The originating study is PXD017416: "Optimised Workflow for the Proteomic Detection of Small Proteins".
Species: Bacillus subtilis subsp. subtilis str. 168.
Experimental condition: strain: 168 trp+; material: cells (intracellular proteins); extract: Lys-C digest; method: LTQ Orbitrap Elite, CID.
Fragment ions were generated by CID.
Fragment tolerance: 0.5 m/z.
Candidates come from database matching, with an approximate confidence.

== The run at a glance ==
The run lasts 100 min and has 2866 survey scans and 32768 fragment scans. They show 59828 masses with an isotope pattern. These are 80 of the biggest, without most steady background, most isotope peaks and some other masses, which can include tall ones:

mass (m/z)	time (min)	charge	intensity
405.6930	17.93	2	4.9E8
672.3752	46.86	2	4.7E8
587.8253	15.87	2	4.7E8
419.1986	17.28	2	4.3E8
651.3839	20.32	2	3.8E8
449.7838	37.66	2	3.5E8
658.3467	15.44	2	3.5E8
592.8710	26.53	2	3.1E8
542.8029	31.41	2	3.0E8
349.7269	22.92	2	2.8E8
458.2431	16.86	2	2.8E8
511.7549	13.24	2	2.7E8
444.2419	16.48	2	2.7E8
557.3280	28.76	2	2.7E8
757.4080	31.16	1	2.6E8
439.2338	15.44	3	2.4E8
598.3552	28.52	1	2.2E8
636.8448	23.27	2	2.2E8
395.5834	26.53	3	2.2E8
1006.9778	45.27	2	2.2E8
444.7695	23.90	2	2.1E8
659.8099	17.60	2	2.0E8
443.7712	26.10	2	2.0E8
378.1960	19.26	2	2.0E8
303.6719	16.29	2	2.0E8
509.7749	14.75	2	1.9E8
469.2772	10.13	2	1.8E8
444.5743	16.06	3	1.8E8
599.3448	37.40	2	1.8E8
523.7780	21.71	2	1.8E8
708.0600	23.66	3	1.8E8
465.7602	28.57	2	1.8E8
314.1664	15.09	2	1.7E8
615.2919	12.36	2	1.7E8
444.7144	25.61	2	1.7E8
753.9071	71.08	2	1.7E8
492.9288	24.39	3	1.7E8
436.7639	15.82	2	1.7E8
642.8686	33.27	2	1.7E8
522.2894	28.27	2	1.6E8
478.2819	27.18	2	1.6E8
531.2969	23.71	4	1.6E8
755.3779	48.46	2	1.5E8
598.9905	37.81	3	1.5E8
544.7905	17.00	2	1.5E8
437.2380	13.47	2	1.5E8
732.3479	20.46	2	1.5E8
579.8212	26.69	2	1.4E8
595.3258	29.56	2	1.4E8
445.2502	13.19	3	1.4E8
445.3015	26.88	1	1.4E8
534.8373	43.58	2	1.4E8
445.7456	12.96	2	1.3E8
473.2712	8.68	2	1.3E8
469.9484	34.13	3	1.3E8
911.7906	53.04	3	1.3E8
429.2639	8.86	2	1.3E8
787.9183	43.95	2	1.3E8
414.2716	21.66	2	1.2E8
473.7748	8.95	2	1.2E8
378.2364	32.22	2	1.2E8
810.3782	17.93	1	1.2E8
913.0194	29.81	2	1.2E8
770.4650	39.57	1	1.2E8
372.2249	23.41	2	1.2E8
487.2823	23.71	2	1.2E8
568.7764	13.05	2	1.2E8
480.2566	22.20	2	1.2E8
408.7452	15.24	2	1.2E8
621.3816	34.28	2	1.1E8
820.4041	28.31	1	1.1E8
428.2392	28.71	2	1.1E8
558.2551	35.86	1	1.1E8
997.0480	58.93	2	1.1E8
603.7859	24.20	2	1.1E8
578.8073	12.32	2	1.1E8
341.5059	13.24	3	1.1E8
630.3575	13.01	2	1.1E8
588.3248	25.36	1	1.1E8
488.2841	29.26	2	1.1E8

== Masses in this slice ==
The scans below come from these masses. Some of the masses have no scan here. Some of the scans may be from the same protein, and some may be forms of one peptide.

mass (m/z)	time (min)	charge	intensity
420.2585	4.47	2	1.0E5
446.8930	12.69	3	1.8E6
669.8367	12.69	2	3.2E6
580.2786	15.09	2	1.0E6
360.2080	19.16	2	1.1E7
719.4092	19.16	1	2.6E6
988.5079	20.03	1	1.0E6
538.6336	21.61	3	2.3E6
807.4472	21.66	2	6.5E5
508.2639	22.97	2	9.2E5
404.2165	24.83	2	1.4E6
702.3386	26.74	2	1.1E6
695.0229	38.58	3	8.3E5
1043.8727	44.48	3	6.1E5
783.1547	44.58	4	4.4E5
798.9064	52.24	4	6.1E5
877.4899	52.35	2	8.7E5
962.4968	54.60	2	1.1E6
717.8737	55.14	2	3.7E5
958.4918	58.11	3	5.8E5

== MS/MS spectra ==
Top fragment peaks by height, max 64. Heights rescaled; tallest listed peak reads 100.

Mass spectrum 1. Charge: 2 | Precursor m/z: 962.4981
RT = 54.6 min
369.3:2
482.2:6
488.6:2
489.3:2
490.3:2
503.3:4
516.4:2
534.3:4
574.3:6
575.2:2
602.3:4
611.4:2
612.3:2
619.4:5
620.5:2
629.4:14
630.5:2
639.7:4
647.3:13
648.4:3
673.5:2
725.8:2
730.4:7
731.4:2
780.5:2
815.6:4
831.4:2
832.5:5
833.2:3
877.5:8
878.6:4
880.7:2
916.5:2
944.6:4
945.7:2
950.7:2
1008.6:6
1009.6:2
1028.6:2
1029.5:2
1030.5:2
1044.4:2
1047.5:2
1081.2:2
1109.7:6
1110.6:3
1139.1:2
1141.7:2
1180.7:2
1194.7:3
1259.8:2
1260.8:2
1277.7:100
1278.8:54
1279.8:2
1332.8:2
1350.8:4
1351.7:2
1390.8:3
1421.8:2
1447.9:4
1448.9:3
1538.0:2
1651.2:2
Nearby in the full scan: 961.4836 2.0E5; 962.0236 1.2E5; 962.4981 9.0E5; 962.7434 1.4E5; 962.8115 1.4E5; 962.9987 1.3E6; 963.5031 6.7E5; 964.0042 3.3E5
Candidates, best first:
  IFSEGLPATMFGVADIQK (99%)
Matched peaks: 503.3 [y4]; 516.4 [b5-H2O]; 534.3 [b5]; 574.3 [y5]; 575.2 [y5 M+1]; 619.4 [a6]; 629.4 [b6-H2O]; 630.5 [b6-H2O M+1]; 647.3 [b6]; 648.4 [b6 M+1]; 673.5 [y6]; 730.4 [y7]; 731.4 [y7 M+1]; 815.6 [b8]; 832.5 [y16++]; 877.5 [y8]; 878.6 [y8 M+1]; 916.5 [b9]; 1008.6 [y9]; 1009.6 [y9 M+1]; 1029.5 [b10-H2O]; 1030.5 [b10-H2O M+1]; 1047.5 [b10]; 1109.7 [y10]; 1110.6 [y10 M+1]; 1194.7 [b11]; 1259.8 [y12-H2O]; 1277.7 [y12]; 1278.8 [y12 M+1]; 1332.8 [b13-H2O]; 1350.8 [b13]; 1351.7 [b13 M+1]; 1390.8 [y13]; 1421.8 [b14]; 1447.9 [y14]; 1448.9 [y14 M+1]

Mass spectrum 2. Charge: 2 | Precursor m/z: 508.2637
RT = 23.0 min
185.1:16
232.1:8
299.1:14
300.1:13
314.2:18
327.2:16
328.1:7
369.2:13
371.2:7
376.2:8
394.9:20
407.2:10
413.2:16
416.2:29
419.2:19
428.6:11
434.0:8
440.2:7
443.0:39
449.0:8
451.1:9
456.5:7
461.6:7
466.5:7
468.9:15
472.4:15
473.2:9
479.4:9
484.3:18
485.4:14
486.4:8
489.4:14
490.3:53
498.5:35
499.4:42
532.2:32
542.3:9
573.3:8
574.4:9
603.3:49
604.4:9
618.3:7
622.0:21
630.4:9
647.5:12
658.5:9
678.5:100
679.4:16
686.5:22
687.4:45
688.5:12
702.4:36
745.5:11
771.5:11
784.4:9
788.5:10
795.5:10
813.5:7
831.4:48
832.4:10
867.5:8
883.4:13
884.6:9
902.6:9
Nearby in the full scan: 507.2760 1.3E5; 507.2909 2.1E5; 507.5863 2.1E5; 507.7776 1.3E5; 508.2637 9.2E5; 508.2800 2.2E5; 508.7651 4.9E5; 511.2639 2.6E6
Candidates, best first:
  IAEVAYHVN (99%)
Matched peaks: 185.1 [b2]; 232.1 [y2]; 314.2 [b3]; 369.2 [y3]; 413.2 [b4]; 416.2 [y7++]; 484.3 [b5]; 499.4 [prec-H2O++]; 532.2 [y4]; 603.3 [y5]; 604.4 [y5 M+1]; 702.4 [y6]; 784.4 [b7]; 813.5 [y7-H2O]; 831.4 [y7]; 832.4 [y7 M+1]; 883.4 [b8]; 884.6 [b8 M+1]; 902.6 [y8]

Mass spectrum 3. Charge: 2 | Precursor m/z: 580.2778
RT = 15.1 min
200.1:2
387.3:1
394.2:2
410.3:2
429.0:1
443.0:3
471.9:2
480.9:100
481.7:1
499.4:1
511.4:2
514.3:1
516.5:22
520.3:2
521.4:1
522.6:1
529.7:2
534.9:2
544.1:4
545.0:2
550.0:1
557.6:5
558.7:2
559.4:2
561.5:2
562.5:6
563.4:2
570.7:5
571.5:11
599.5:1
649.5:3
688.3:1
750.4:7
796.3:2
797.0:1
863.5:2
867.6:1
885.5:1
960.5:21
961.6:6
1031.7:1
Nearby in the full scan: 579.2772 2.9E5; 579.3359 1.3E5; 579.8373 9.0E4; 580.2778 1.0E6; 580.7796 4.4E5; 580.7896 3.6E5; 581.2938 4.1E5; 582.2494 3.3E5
Candidates, best first:
  GAAPITEDEEK (99%)
Matched peaks: 410.3 [b5]; 471.9 [y8-H2O++]; 480.9 [y8++]; 511.4 [b6]; 516.5 [y9++]; 571.5 [prec-H2O++]; 649.5 [y5]; 750.4 [y6]; 863.5 [y7]; 960.5 [y8]; 961.6 [y8 M+1]

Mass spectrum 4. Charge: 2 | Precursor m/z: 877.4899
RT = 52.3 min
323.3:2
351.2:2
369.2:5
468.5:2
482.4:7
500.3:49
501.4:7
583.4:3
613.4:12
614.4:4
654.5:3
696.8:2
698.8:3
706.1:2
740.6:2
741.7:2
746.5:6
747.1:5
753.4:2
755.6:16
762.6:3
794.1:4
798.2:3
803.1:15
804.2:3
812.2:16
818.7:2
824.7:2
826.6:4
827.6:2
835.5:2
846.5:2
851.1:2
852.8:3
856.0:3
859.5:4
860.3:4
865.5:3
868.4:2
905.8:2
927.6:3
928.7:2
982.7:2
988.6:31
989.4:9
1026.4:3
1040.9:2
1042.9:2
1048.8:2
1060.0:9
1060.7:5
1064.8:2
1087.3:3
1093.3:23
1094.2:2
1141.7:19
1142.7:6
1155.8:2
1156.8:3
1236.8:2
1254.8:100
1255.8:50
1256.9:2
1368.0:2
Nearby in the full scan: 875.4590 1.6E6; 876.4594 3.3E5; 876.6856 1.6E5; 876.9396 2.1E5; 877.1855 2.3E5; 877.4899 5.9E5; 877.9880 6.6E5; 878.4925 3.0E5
Candidates, best first:
  VRVIDAGDTDVLPGTLL (99%)
Matched peaks: 468.5 [b4]; 482.4 [y5-H2O]; 500.3 [y5]; 501.4 [y5 M+1]; 583.4 [b5]; 613.4 [y6]; 614.4 [y6 M+1]; 654.5 [b6]; 755.6 [b15++]; 803.1 [b16-H2O++]; 812.2 [b16++]; 826.6 [b8]; 927.6 [b9]; 1141.7 [b11]; 1142.7 [b11 M+1]; 1236.8 [b12-H2O]; 1254.8 [b12]; 1255.8 [b12 M+1]

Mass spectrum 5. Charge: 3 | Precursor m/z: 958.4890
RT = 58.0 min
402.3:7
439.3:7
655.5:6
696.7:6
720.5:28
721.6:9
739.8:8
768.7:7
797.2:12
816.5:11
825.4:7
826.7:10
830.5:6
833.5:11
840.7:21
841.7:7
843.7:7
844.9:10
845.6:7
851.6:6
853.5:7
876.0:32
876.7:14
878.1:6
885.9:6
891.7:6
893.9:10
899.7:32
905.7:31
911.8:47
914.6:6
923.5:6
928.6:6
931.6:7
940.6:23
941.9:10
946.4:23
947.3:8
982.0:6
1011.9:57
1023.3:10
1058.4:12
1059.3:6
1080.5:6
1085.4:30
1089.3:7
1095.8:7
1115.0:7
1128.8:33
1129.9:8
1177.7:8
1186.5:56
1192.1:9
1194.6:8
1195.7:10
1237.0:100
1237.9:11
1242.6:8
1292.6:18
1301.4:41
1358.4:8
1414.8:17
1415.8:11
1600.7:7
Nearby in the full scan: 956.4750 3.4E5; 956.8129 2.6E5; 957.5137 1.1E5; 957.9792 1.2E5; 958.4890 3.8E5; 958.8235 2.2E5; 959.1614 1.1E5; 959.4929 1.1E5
Candidates, best first:
  ASLETDSFLSAASFQ(deam)ETTRVLTDAAIK (40%)
  ASLETDSFLSAASFQETTRVLTDAAIK with an M+1 precursor (20%)
  another sequence or form (40%)
Matched peaks (top candidate): 402.3 [y4]; 825.4 [y23+++]; 830.5 [y8]; 833.5 [b8-H2O]; 843.7 [b16++]; 851.6 [b8]; 893.9 [b17++]; 905.7 [y25+++]; 911.8 [y17++]; 946.4 [b9-H2O or y18-H2O++]; 1011.9 [y19++]; 1085.4 [y20++]; 1128.8 [b21++]; 1177.7 [y22-H2O++]; 1186.5 [y22++]; 1237.0 [b23++ or y23++]; 1292.6 [y24-H2O++]; 1301.4 [y24++]; 1358.4 [y25++]

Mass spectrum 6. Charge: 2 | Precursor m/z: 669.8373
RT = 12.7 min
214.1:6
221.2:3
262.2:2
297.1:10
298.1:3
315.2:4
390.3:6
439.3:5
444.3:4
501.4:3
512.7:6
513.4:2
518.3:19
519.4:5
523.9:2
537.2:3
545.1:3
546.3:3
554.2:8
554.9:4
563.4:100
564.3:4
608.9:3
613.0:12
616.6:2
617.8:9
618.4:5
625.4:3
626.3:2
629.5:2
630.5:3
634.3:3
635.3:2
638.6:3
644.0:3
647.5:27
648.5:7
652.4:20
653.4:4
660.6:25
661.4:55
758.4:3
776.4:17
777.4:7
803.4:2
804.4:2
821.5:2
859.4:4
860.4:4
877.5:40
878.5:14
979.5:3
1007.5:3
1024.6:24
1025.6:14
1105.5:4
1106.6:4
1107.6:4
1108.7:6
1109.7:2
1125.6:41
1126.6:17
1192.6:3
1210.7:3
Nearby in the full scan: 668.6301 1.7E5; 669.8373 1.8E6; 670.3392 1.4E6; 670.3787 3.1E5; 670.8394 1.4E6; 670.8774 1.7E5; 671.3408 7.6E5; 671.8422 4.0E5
Candidates, best first:
  NVTFTEEQRSK (99%)
Matched peaks: 214.1 [b2]; 297.1 [b3-H2O]; 315.2 [b3]; 390.3 [y3]; 439.3 [y7++]; 444.3 [b4-H2O]; 501.4 [y4-NH3]; 518.3 [y4]; 519.4 [y4 M+1]; 554.2 [y9-H2O++]; 563.4 [b5 or y9++]; 613.0 [y10++]; 647.5 [y5]; 648.5 [y5 M+1]; 660.6 [prec-H2O++]; 758.4 [y6-H2O]; 776.4 [y6]; 777.4 [y6 M+1]; 803.4 [b7-H2O]; 821.5 [b7]; 859.4 [y7-H2O]; 860.4 [y7-NH3]; 877.5 [y7]; 878.5 [y7 M+1]; 1007.5 [y8-NH3]; 1024.6 [y8]; 1025.6 [y8 M+1]; 1105.5 [b9]; 1106.6 [b9 M+1]; 1107.6 [y9-H2O]; 1125.6 [y9]; 1126.6 [y9 M+1]; 1192.6 [b10]

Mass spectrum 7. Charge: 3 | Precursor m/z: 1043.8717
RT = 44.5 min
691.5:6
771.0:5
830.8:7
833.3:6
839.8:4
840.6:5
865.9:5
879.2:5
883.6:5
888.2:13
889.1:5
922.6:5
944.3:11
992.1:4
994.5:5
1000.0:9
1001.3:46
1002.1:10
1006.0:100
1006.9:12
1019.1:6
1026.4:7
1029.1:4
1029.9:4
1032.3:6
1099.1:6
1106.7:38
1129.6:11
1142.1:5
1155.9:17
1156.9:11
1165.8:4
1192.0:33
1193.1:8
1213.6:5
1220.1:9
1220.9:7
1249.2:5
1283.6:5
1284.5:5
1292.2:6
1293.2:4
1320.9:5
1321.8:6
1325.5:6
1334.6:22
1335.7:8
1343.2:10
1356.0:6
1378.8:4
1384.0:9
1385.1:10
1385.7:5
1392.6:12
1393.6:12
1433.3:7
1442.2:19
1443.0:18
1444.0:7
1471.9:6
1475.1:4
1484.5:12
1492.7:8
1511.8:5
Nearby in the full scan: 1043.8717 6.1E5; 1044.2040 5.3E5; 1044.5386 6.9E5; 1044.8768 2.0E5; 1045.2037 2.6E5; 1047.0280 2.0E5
Candidates, best first:
  N(deam)GGASSSADVSREGVQRDILPIVEGSTVVTK (75%)
  NGGASSSADVSREGVQ(deam)RDILPIVEGSTVVTK (5%)
  another sequence or form (20%)
Matched peaks (top candidate): 691.5 [y7]; 888.2 [b18++]; 944.3 [b19++ or y27+++]; 1001.3 [b20++]; 1006.0 [y30+++]; 1129.6 [y11]; 1142.1 [y21++]; 1155.9 [b23++]; 1192.0 [y22++]; 1220.1 [b24++]; 1292.2 [b26++]; 1356.0 [y13]; 1392.6 [b28++]; 1492.7 [b30++]

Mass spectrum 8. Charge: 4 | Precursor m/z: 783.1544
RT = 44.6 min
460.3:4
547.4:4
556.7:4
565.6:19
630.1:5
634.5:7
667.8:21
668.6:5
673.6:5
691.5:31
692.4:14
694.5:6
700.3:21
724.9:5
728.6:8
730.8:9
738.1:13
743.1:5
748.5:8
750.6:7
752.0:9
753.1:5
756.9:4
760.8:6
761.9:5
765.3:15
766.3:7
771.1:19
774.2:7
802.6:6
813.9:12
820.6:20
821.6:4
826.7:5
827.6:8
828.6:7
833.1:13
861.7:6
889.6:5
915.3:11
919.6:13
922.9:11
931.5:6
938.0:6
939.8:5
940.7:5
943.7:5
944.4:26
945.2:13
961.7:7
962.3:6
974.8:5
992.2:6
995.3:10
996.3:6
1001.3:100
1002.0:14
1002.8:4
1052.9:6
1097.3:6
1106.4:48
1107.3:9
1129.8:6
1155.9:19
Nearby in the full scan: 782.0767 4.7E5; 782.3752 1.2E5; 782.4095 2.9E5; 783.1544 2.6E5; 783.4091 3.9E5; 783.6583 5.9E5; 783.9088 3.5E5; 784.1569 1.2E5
Candidates, best first:
  N(deam)GGASSSADVSREGVQRDILPIVEGSTVVTK (75%)
  NGGASSSADVSREGVQ(deam)RDILPIVEGSTVVTK (5%)
  another sequence or form (20%)
Matched peaks (top candidate): 547.4 [y5]; 565.6 [y11++]; 634.5 [y6]; 667.8 [b20+++]; 691.5 [y7]; 692.4 [y7 M+1]; 700.3 [b21+++]; 738.1 [b22+++]; 748.5 [b9]; 771.1 [b23+++]; 802.6 [y8-H2O]; 813.9 [y15++ or b24+++]; 820.6 [y8]; 821.6 [y8 M+1]; 833.1 [b25+++]; 915.3 [y26+++]; 919.6 [y9]; 995.3 [b30+++]; 1001.3 [b20++]; 1106.4 [b22++]; 1129.8 [y11]; 1155.9 [b23++]

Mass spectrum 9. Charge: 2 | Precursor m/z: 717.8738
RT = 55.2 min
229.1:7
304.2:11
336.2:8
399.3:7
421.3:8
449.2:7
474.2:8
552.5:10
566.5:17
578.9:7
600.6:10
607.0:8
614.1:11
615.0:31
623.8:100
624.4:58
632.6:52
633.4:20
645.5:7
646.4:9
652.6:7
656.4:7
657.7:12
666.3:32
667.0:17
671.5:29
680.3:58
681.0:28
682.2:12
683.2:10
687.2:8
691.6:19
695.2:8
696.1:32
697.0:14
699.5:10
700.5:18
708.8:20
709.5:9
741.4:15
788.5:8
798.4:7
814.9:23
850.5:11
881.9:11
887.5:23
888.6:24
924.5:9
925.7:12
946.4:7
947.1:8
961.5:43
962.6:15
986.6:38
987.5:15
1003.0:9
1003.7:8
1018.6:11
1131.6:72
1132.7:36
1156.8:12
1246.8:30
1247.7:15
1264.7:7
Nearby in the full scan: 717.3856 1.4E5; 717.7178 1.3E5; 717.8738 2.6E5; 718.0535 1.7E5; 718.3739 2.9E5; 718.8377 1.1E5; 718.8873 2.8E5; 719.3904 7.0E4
Candidates, best first:
  MFGIGARDLGIDLG (99%)
Matched peaks: 304.2 [y3]; 336.2 [b3]; 399.3 [y4-H2O]; 421.3 [a4]; 449.2 [b4]; 474.2 [y5]; 566.5 [b11++]; 578.9 [y12++]; 623.8 [b12++]; 652.6 [y13++]; 680.3 [b13++]; 708.8 [prec-H2O++]; 961.5 [b9]; 962.6 [b9 M+1]; 986.6 [y10]; 987.5 [y10 M+1]; 1018.6 [b10]; 1131.6 [b11]; 1132.7 [b11 M+1]; 1156.8 [y12]; 1246.8 [b12]; 1247.7 [b12 M+1]

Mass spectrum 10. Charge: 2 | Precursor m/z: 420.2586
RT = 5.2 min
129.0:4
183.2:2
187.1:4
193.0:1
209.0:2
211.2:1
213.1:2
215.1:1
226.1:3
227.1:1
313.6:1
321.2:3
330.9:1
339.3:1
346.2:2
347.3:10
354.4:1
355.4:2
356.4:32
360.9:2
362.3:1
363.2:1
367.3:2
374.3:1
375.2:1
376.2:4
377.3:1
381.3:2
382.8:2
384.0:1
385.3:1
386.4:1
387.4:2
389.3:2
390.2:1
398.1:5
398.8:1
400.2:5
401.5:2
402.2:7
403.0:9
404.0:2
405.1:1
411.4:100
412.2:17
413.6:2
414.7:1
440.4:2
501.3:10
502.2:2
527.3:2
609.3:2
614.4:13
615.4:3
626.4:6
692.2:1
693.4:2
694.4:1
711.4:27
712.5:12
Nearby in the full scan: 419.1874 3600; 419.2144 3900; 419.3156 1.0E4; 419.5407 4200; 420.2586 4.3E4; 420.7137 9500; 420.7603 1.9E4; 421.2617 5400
Candidates, best first:
  KPLTPRQ (98%)
Matched peaks: 129.0 [y1-H2O]; 209.0 [b2-NH3]; 226.1 [b2]; 321.2 [b3-H2O]; 347.3 [b6++ or y6-H2O++]; 356.4 [y6++]; 400.2 [y3]; 411.4 [prec-H2O++]; 501.3 [y4]; 502.2 [y4 M+1]; 614.4 [y5]; 615.4 [y5 M+1]; 711.4 [y6]; 712.5 [y6 M+1]

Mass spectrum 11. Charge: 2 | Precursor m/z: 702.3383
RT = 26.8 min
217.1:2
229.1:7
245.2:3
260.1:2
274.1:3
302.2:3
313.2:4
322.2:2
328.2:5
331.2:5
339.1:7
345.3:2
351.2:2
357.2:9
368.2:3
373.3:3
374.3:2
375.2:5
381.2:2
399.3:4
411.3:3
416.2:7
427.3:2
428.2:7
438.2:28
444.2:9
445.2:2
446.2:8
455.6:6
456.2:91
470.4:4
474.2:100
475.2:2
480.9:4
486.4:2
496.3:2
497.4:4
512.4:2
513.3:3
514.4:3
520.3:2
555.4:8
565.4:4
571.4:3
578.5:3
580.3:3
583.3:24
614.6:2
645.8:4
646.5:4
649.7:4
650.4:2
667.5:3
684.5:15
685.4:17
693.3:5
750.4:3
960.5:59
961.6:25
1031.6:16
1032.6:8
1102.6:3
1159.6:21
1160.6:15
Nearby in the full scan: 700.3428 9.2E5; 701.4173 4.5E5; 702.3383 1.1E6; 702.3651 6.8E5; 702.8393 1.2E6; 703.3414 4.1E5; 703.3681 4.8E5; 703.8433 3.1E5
Candidates, best first:
  IMGAAPITEDEEK (99%)
Matched peaks: 217.1 [a2]; 245.2 [b2]; 274.1 [a3]; 302.2 [b3]; 345.3 [a4]; 373.3 [b4]; 416.2 [a5]; 444.2 [b5]; 445.2 [b5 M+1]; 520.3 [y4]; 750.4 [y6]; 960.5 [y8]; 961.6 [y8 M+1]; 1031.6 [y9]; 1032.6 [y9 M+1]; 1102.6 [y10]; 1159.6 [y11]; 1160.6 [y11 M+1]

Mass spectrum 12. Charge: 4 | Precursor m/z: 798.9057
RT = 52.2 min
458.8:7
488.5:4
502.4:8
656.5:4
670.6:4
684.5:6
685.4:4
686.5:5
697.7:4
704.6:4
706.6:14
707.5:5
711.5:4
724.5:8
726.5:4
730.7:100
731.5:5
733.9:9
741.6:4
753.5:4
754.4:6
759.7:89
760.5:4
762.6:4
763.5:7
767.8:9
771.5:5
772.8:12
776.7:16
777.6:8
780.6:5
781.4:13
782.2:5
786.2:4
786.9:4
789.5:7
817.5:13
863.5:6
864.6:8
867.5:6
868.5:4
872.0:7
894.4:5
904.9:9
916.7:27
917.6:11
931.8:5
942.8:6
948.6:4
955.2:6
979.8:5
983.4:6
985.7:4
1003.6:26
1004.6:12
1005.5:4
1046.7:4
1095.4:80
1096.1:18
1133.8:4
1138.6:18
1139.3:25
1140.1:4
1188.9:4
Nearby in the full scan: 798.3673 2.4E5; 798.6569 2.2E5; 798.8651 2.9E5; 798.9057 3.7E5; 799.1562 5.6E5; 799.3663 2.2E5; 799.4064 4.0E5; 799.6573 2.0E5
Candidates, best first:
  FRWITLVSPDDQDGTELLLEPNEHPAAK with an M+1 precursor (35%)
  another sequence or form (65%)
Matched peaks: 502.4 [b8++]; 686.5 [b5-H2O]; 704.6 [b5]; 730.7 [y20+++]; 759.7 [y21+++]; 781.4 [y14++]; 817.5 [b6]; 863.5 [y8]; 867.5 [y16++]; 916.7 [b7]; 917.6 [b7 M+1]; 1003.6 [b8]; 1004.6 [b8 M+1]; 1046.7 [y19++]; 1095.4 [y20++]; 1138.6 [y21++]

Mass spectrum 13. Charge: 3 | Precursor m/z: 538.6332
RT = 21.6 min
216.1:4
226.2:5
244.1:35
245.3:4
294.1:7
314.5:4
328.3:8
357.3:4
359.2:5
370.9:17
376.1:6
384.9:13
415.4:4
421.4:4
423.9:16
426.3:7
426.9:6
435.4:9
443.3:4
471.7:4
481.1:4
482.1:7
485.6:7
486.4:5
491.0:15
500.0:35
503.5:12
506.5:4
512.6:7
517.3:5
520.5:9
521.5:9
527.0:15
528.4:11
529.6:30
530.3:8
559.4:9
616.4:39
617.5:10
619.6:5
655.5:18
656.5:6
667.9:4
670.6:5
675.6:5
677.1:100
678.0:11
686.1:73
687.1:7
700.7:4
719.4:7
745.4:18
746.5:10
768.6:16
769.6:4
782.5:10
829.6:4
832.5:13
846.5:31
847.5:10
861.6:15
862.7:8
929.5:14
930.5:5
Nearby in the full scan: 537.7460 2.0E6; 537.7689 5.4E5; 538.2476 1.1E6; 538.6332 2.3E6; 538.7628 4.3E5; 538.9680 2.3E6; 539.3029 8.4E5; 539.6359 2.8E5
Candidates, best first:
  ITRGQVLTEGSIDPK (99%)
Matched peaks: 226.2 [y2-H2O]; 244.1 [y2]; 328.3 [b6++]; 359.2 [y3]; 384.9 [b7++]; 423.9 [y8++]; 435.4 [b8++]; 491.0 [b9-H2O++]; 500.0 [b9++]; 528.4 [b10++ or a5]; 529.6 [y10++]; 559.4 [y5]; 616.4 [y6]; 617.5 [y6 M+1]; 655.5 [b6]; 656.5 [b6 M+1]; 677.1 [b13-H2O++]; 686.1 [b13++]; 745.4 [y7]; 746.5 [y7 M+1]; 768.6 [b7]; 769.6 [b7 M+1]; 846.5 [y8]; 847.5 [y8 M+1]

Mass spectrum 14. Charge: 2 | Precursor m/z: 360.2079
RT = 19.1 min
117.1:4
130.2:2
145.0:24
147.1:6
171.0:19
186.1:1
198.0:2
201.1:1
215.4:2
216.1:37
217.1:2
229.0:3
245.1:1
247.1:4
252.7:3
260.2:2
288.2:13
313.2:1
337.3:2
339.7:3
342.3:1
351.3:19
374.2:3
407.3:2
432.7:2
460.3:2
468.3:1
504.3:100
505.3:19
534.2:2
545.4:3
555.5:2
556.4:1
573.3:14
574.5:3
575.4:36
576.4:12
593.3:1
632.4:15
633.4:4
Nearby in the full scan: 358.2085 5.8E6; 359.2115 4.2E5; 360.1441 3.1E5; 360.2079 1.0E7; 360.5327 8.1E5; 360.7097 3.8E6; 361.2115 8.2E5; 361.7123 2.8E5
Candidates, best first:
  SGAPFIK (99%)
Matched peaks: 117.1 [a2]; 130.2 [y1-NH3]; 145.0 [b2]; 147.1 [y1]; 216.1 [b3]; 252.7 [y4++]; 260.2 [y2]; 288.2 [y5++]; 351.3 [prec-H2O++]; 407.3 [y3]; 460.3 [b5]; 504.3 [y4]; 505.3 [y4 M+1]; 573.3 [b6]; 574.5 [b6 M+1]; 575.4 [y5]; 576.4 [y5 M+1]; 632.4 [y6]; 633.4 [y6 M+1]

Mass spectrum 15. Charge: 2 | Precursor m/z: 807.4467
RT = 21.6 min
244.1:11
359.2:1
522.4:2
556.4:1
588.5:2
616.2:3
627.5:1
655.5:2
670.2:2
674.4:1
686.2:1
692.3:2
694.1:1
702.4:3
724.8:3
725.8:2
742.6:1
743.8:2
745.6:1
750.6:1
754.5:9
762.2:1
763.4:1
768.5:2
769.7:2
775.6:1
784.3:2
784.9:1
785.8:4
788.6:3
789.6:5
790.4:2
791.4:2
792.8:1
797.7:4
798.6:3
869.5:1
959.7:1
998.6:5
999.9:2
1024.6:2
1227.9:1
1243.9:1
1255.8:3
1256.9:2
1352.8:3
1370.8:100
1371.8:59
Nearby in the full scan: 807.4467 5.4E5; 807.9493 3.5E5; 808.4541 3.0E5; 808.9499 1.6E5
The same neutral mass as scan 13, at another charge and at about the same time. Recurring here: scan 13's b6, b7, y2 and y6.
Candidates, best first:
  ITRGQVLTEGSIDPK (99%)
Matched peaks: 244.1 [y2]; 616.2 [y6]; 655.5 [b6]; 768.5 [b7]; 998.6 [b9]; 1255.8 [b12]; 1256.9 [b12 M+1]; 1352.8 [b13-H2O]; 1370.8 [b13]; 1371.8 [b13 M+1]

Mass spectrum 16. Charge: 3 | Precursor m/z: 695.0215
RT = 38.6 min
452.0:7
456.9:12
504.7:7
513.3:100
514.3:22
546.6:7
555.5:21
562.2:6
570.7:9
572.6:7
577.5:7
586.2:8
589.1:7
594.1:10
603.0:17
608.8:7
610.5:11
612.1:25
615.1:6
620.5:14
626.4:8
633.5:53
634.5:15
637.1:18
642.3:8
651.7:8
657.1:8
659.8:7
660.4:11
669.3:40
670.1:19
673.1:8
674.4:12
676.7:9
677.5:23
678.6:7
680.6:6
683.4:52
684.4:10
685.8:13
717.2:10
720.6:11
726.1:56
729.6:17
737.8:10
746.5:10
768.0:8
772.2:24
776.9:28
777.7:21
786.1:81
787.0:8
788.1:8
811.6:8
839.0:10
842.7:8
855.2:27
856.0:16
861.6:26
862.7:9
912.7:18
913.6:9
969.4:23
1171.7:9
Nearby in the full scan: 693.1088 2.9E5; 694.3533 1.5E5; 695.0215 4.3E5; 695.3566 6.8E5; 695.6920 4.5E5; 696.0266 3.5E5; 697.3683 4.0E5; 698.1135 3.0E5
Candidates, best first:
  TFHTGGVAGDDITQGLPRIQ (90%)
Matched peaks: 456.9 [y8++]; 513.3 [y4]; 514.3 [y4 M+1]; 570.7 [y10++]; 577.5 [b12-H2O++]; 586.2 [b12++]; 608.8 [b18+++]; 626.4 [y5]; 637.1 [b13++]; 657.1 [y12++]; 683.4 [y6]; 684.4 [y6 M+1]; 729.6 [b15++]; 786.1 [b16++]; 811.6 [y7]; 912.7 [y8 or b18++]; 969.4 [b19++]; 1171.7 [b12]

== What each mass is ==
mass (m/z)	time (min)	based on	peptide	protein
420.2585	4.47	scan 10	KPLTPRQ	clpY
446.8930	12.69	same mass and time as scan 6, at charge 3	NVTFTEEQRSK	rpoC
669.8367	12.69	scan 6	NVTFTEEQRSK	rpoC
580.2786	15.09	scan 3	GAAPITEDEEK	aroC
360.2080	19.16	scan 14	SGAPFIK	clpY
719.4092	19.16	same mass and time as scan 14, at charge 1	SGAPFIK	clpY
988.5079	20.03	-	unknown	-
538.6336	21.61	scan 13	ITRGQVLTEGSIDPK	rpoC
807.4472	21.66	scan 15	ITRGQVLTEGSIDPK	rpoC
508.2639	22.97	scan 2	IAEVAYHVN	clpY
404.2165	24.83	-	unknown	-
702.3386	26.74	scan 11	IMGAAPITEDEEK	aroC
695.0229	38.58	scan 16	TFHTGGVAGDDITQGLPRIQ	rpoC
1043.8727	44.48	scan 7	N(deam)GGASSSADVSREGVQRDILPIVEGSTVVTK (uncertain)	clpY, if the peptide is right
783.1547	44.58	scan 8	N(deam)GGASSSADVSREGVQRDILPIVEGSTVVTK (uncertain)	clpY, if the peptide is right
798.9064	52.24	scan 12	FRWITLVSPDDQDGTELLLEPNEHPAAK with an M+1 precursor (only a guess)	yurT, if the peptide is right
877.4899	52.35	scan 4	VRVIDAGDTDVLPGTLL	rpoC
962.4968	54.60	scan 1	IFSEGLPATMFGVADIQK	yurT
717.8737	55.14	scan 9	MFGIGARDLGIDLG	mreB
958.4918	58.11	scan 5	ASLETDSFLSAASFQ(deam)ETTRVLTDAAIK (only a guess)	rpoC, if the peptide is right

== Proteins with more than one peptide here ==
- Scans 2, 10 and 14: 3 peptides of ATP-dependent protease ATPase subunit ClpY (clpY, P39778). These scans cover residues 4-10, 76-82 and 400-408 of its 467 residues. Scans 7 and 8 may belong here too.
- Scans 3 and 11: 2 peptides of Chorismate synthase (aroC, P31104). These scans cover residues 87-99 of its 390 residues.
- Scans 4, 6, 13, 15 and 16: 4 peptides of DNA-directed RNA polymerase subunit beta' (rpoC, P37871). These scans cover residues 546-556, 938-957, 1018-1032 and 1078-1094 of its 1199 residues. Scan 5 may belong here too.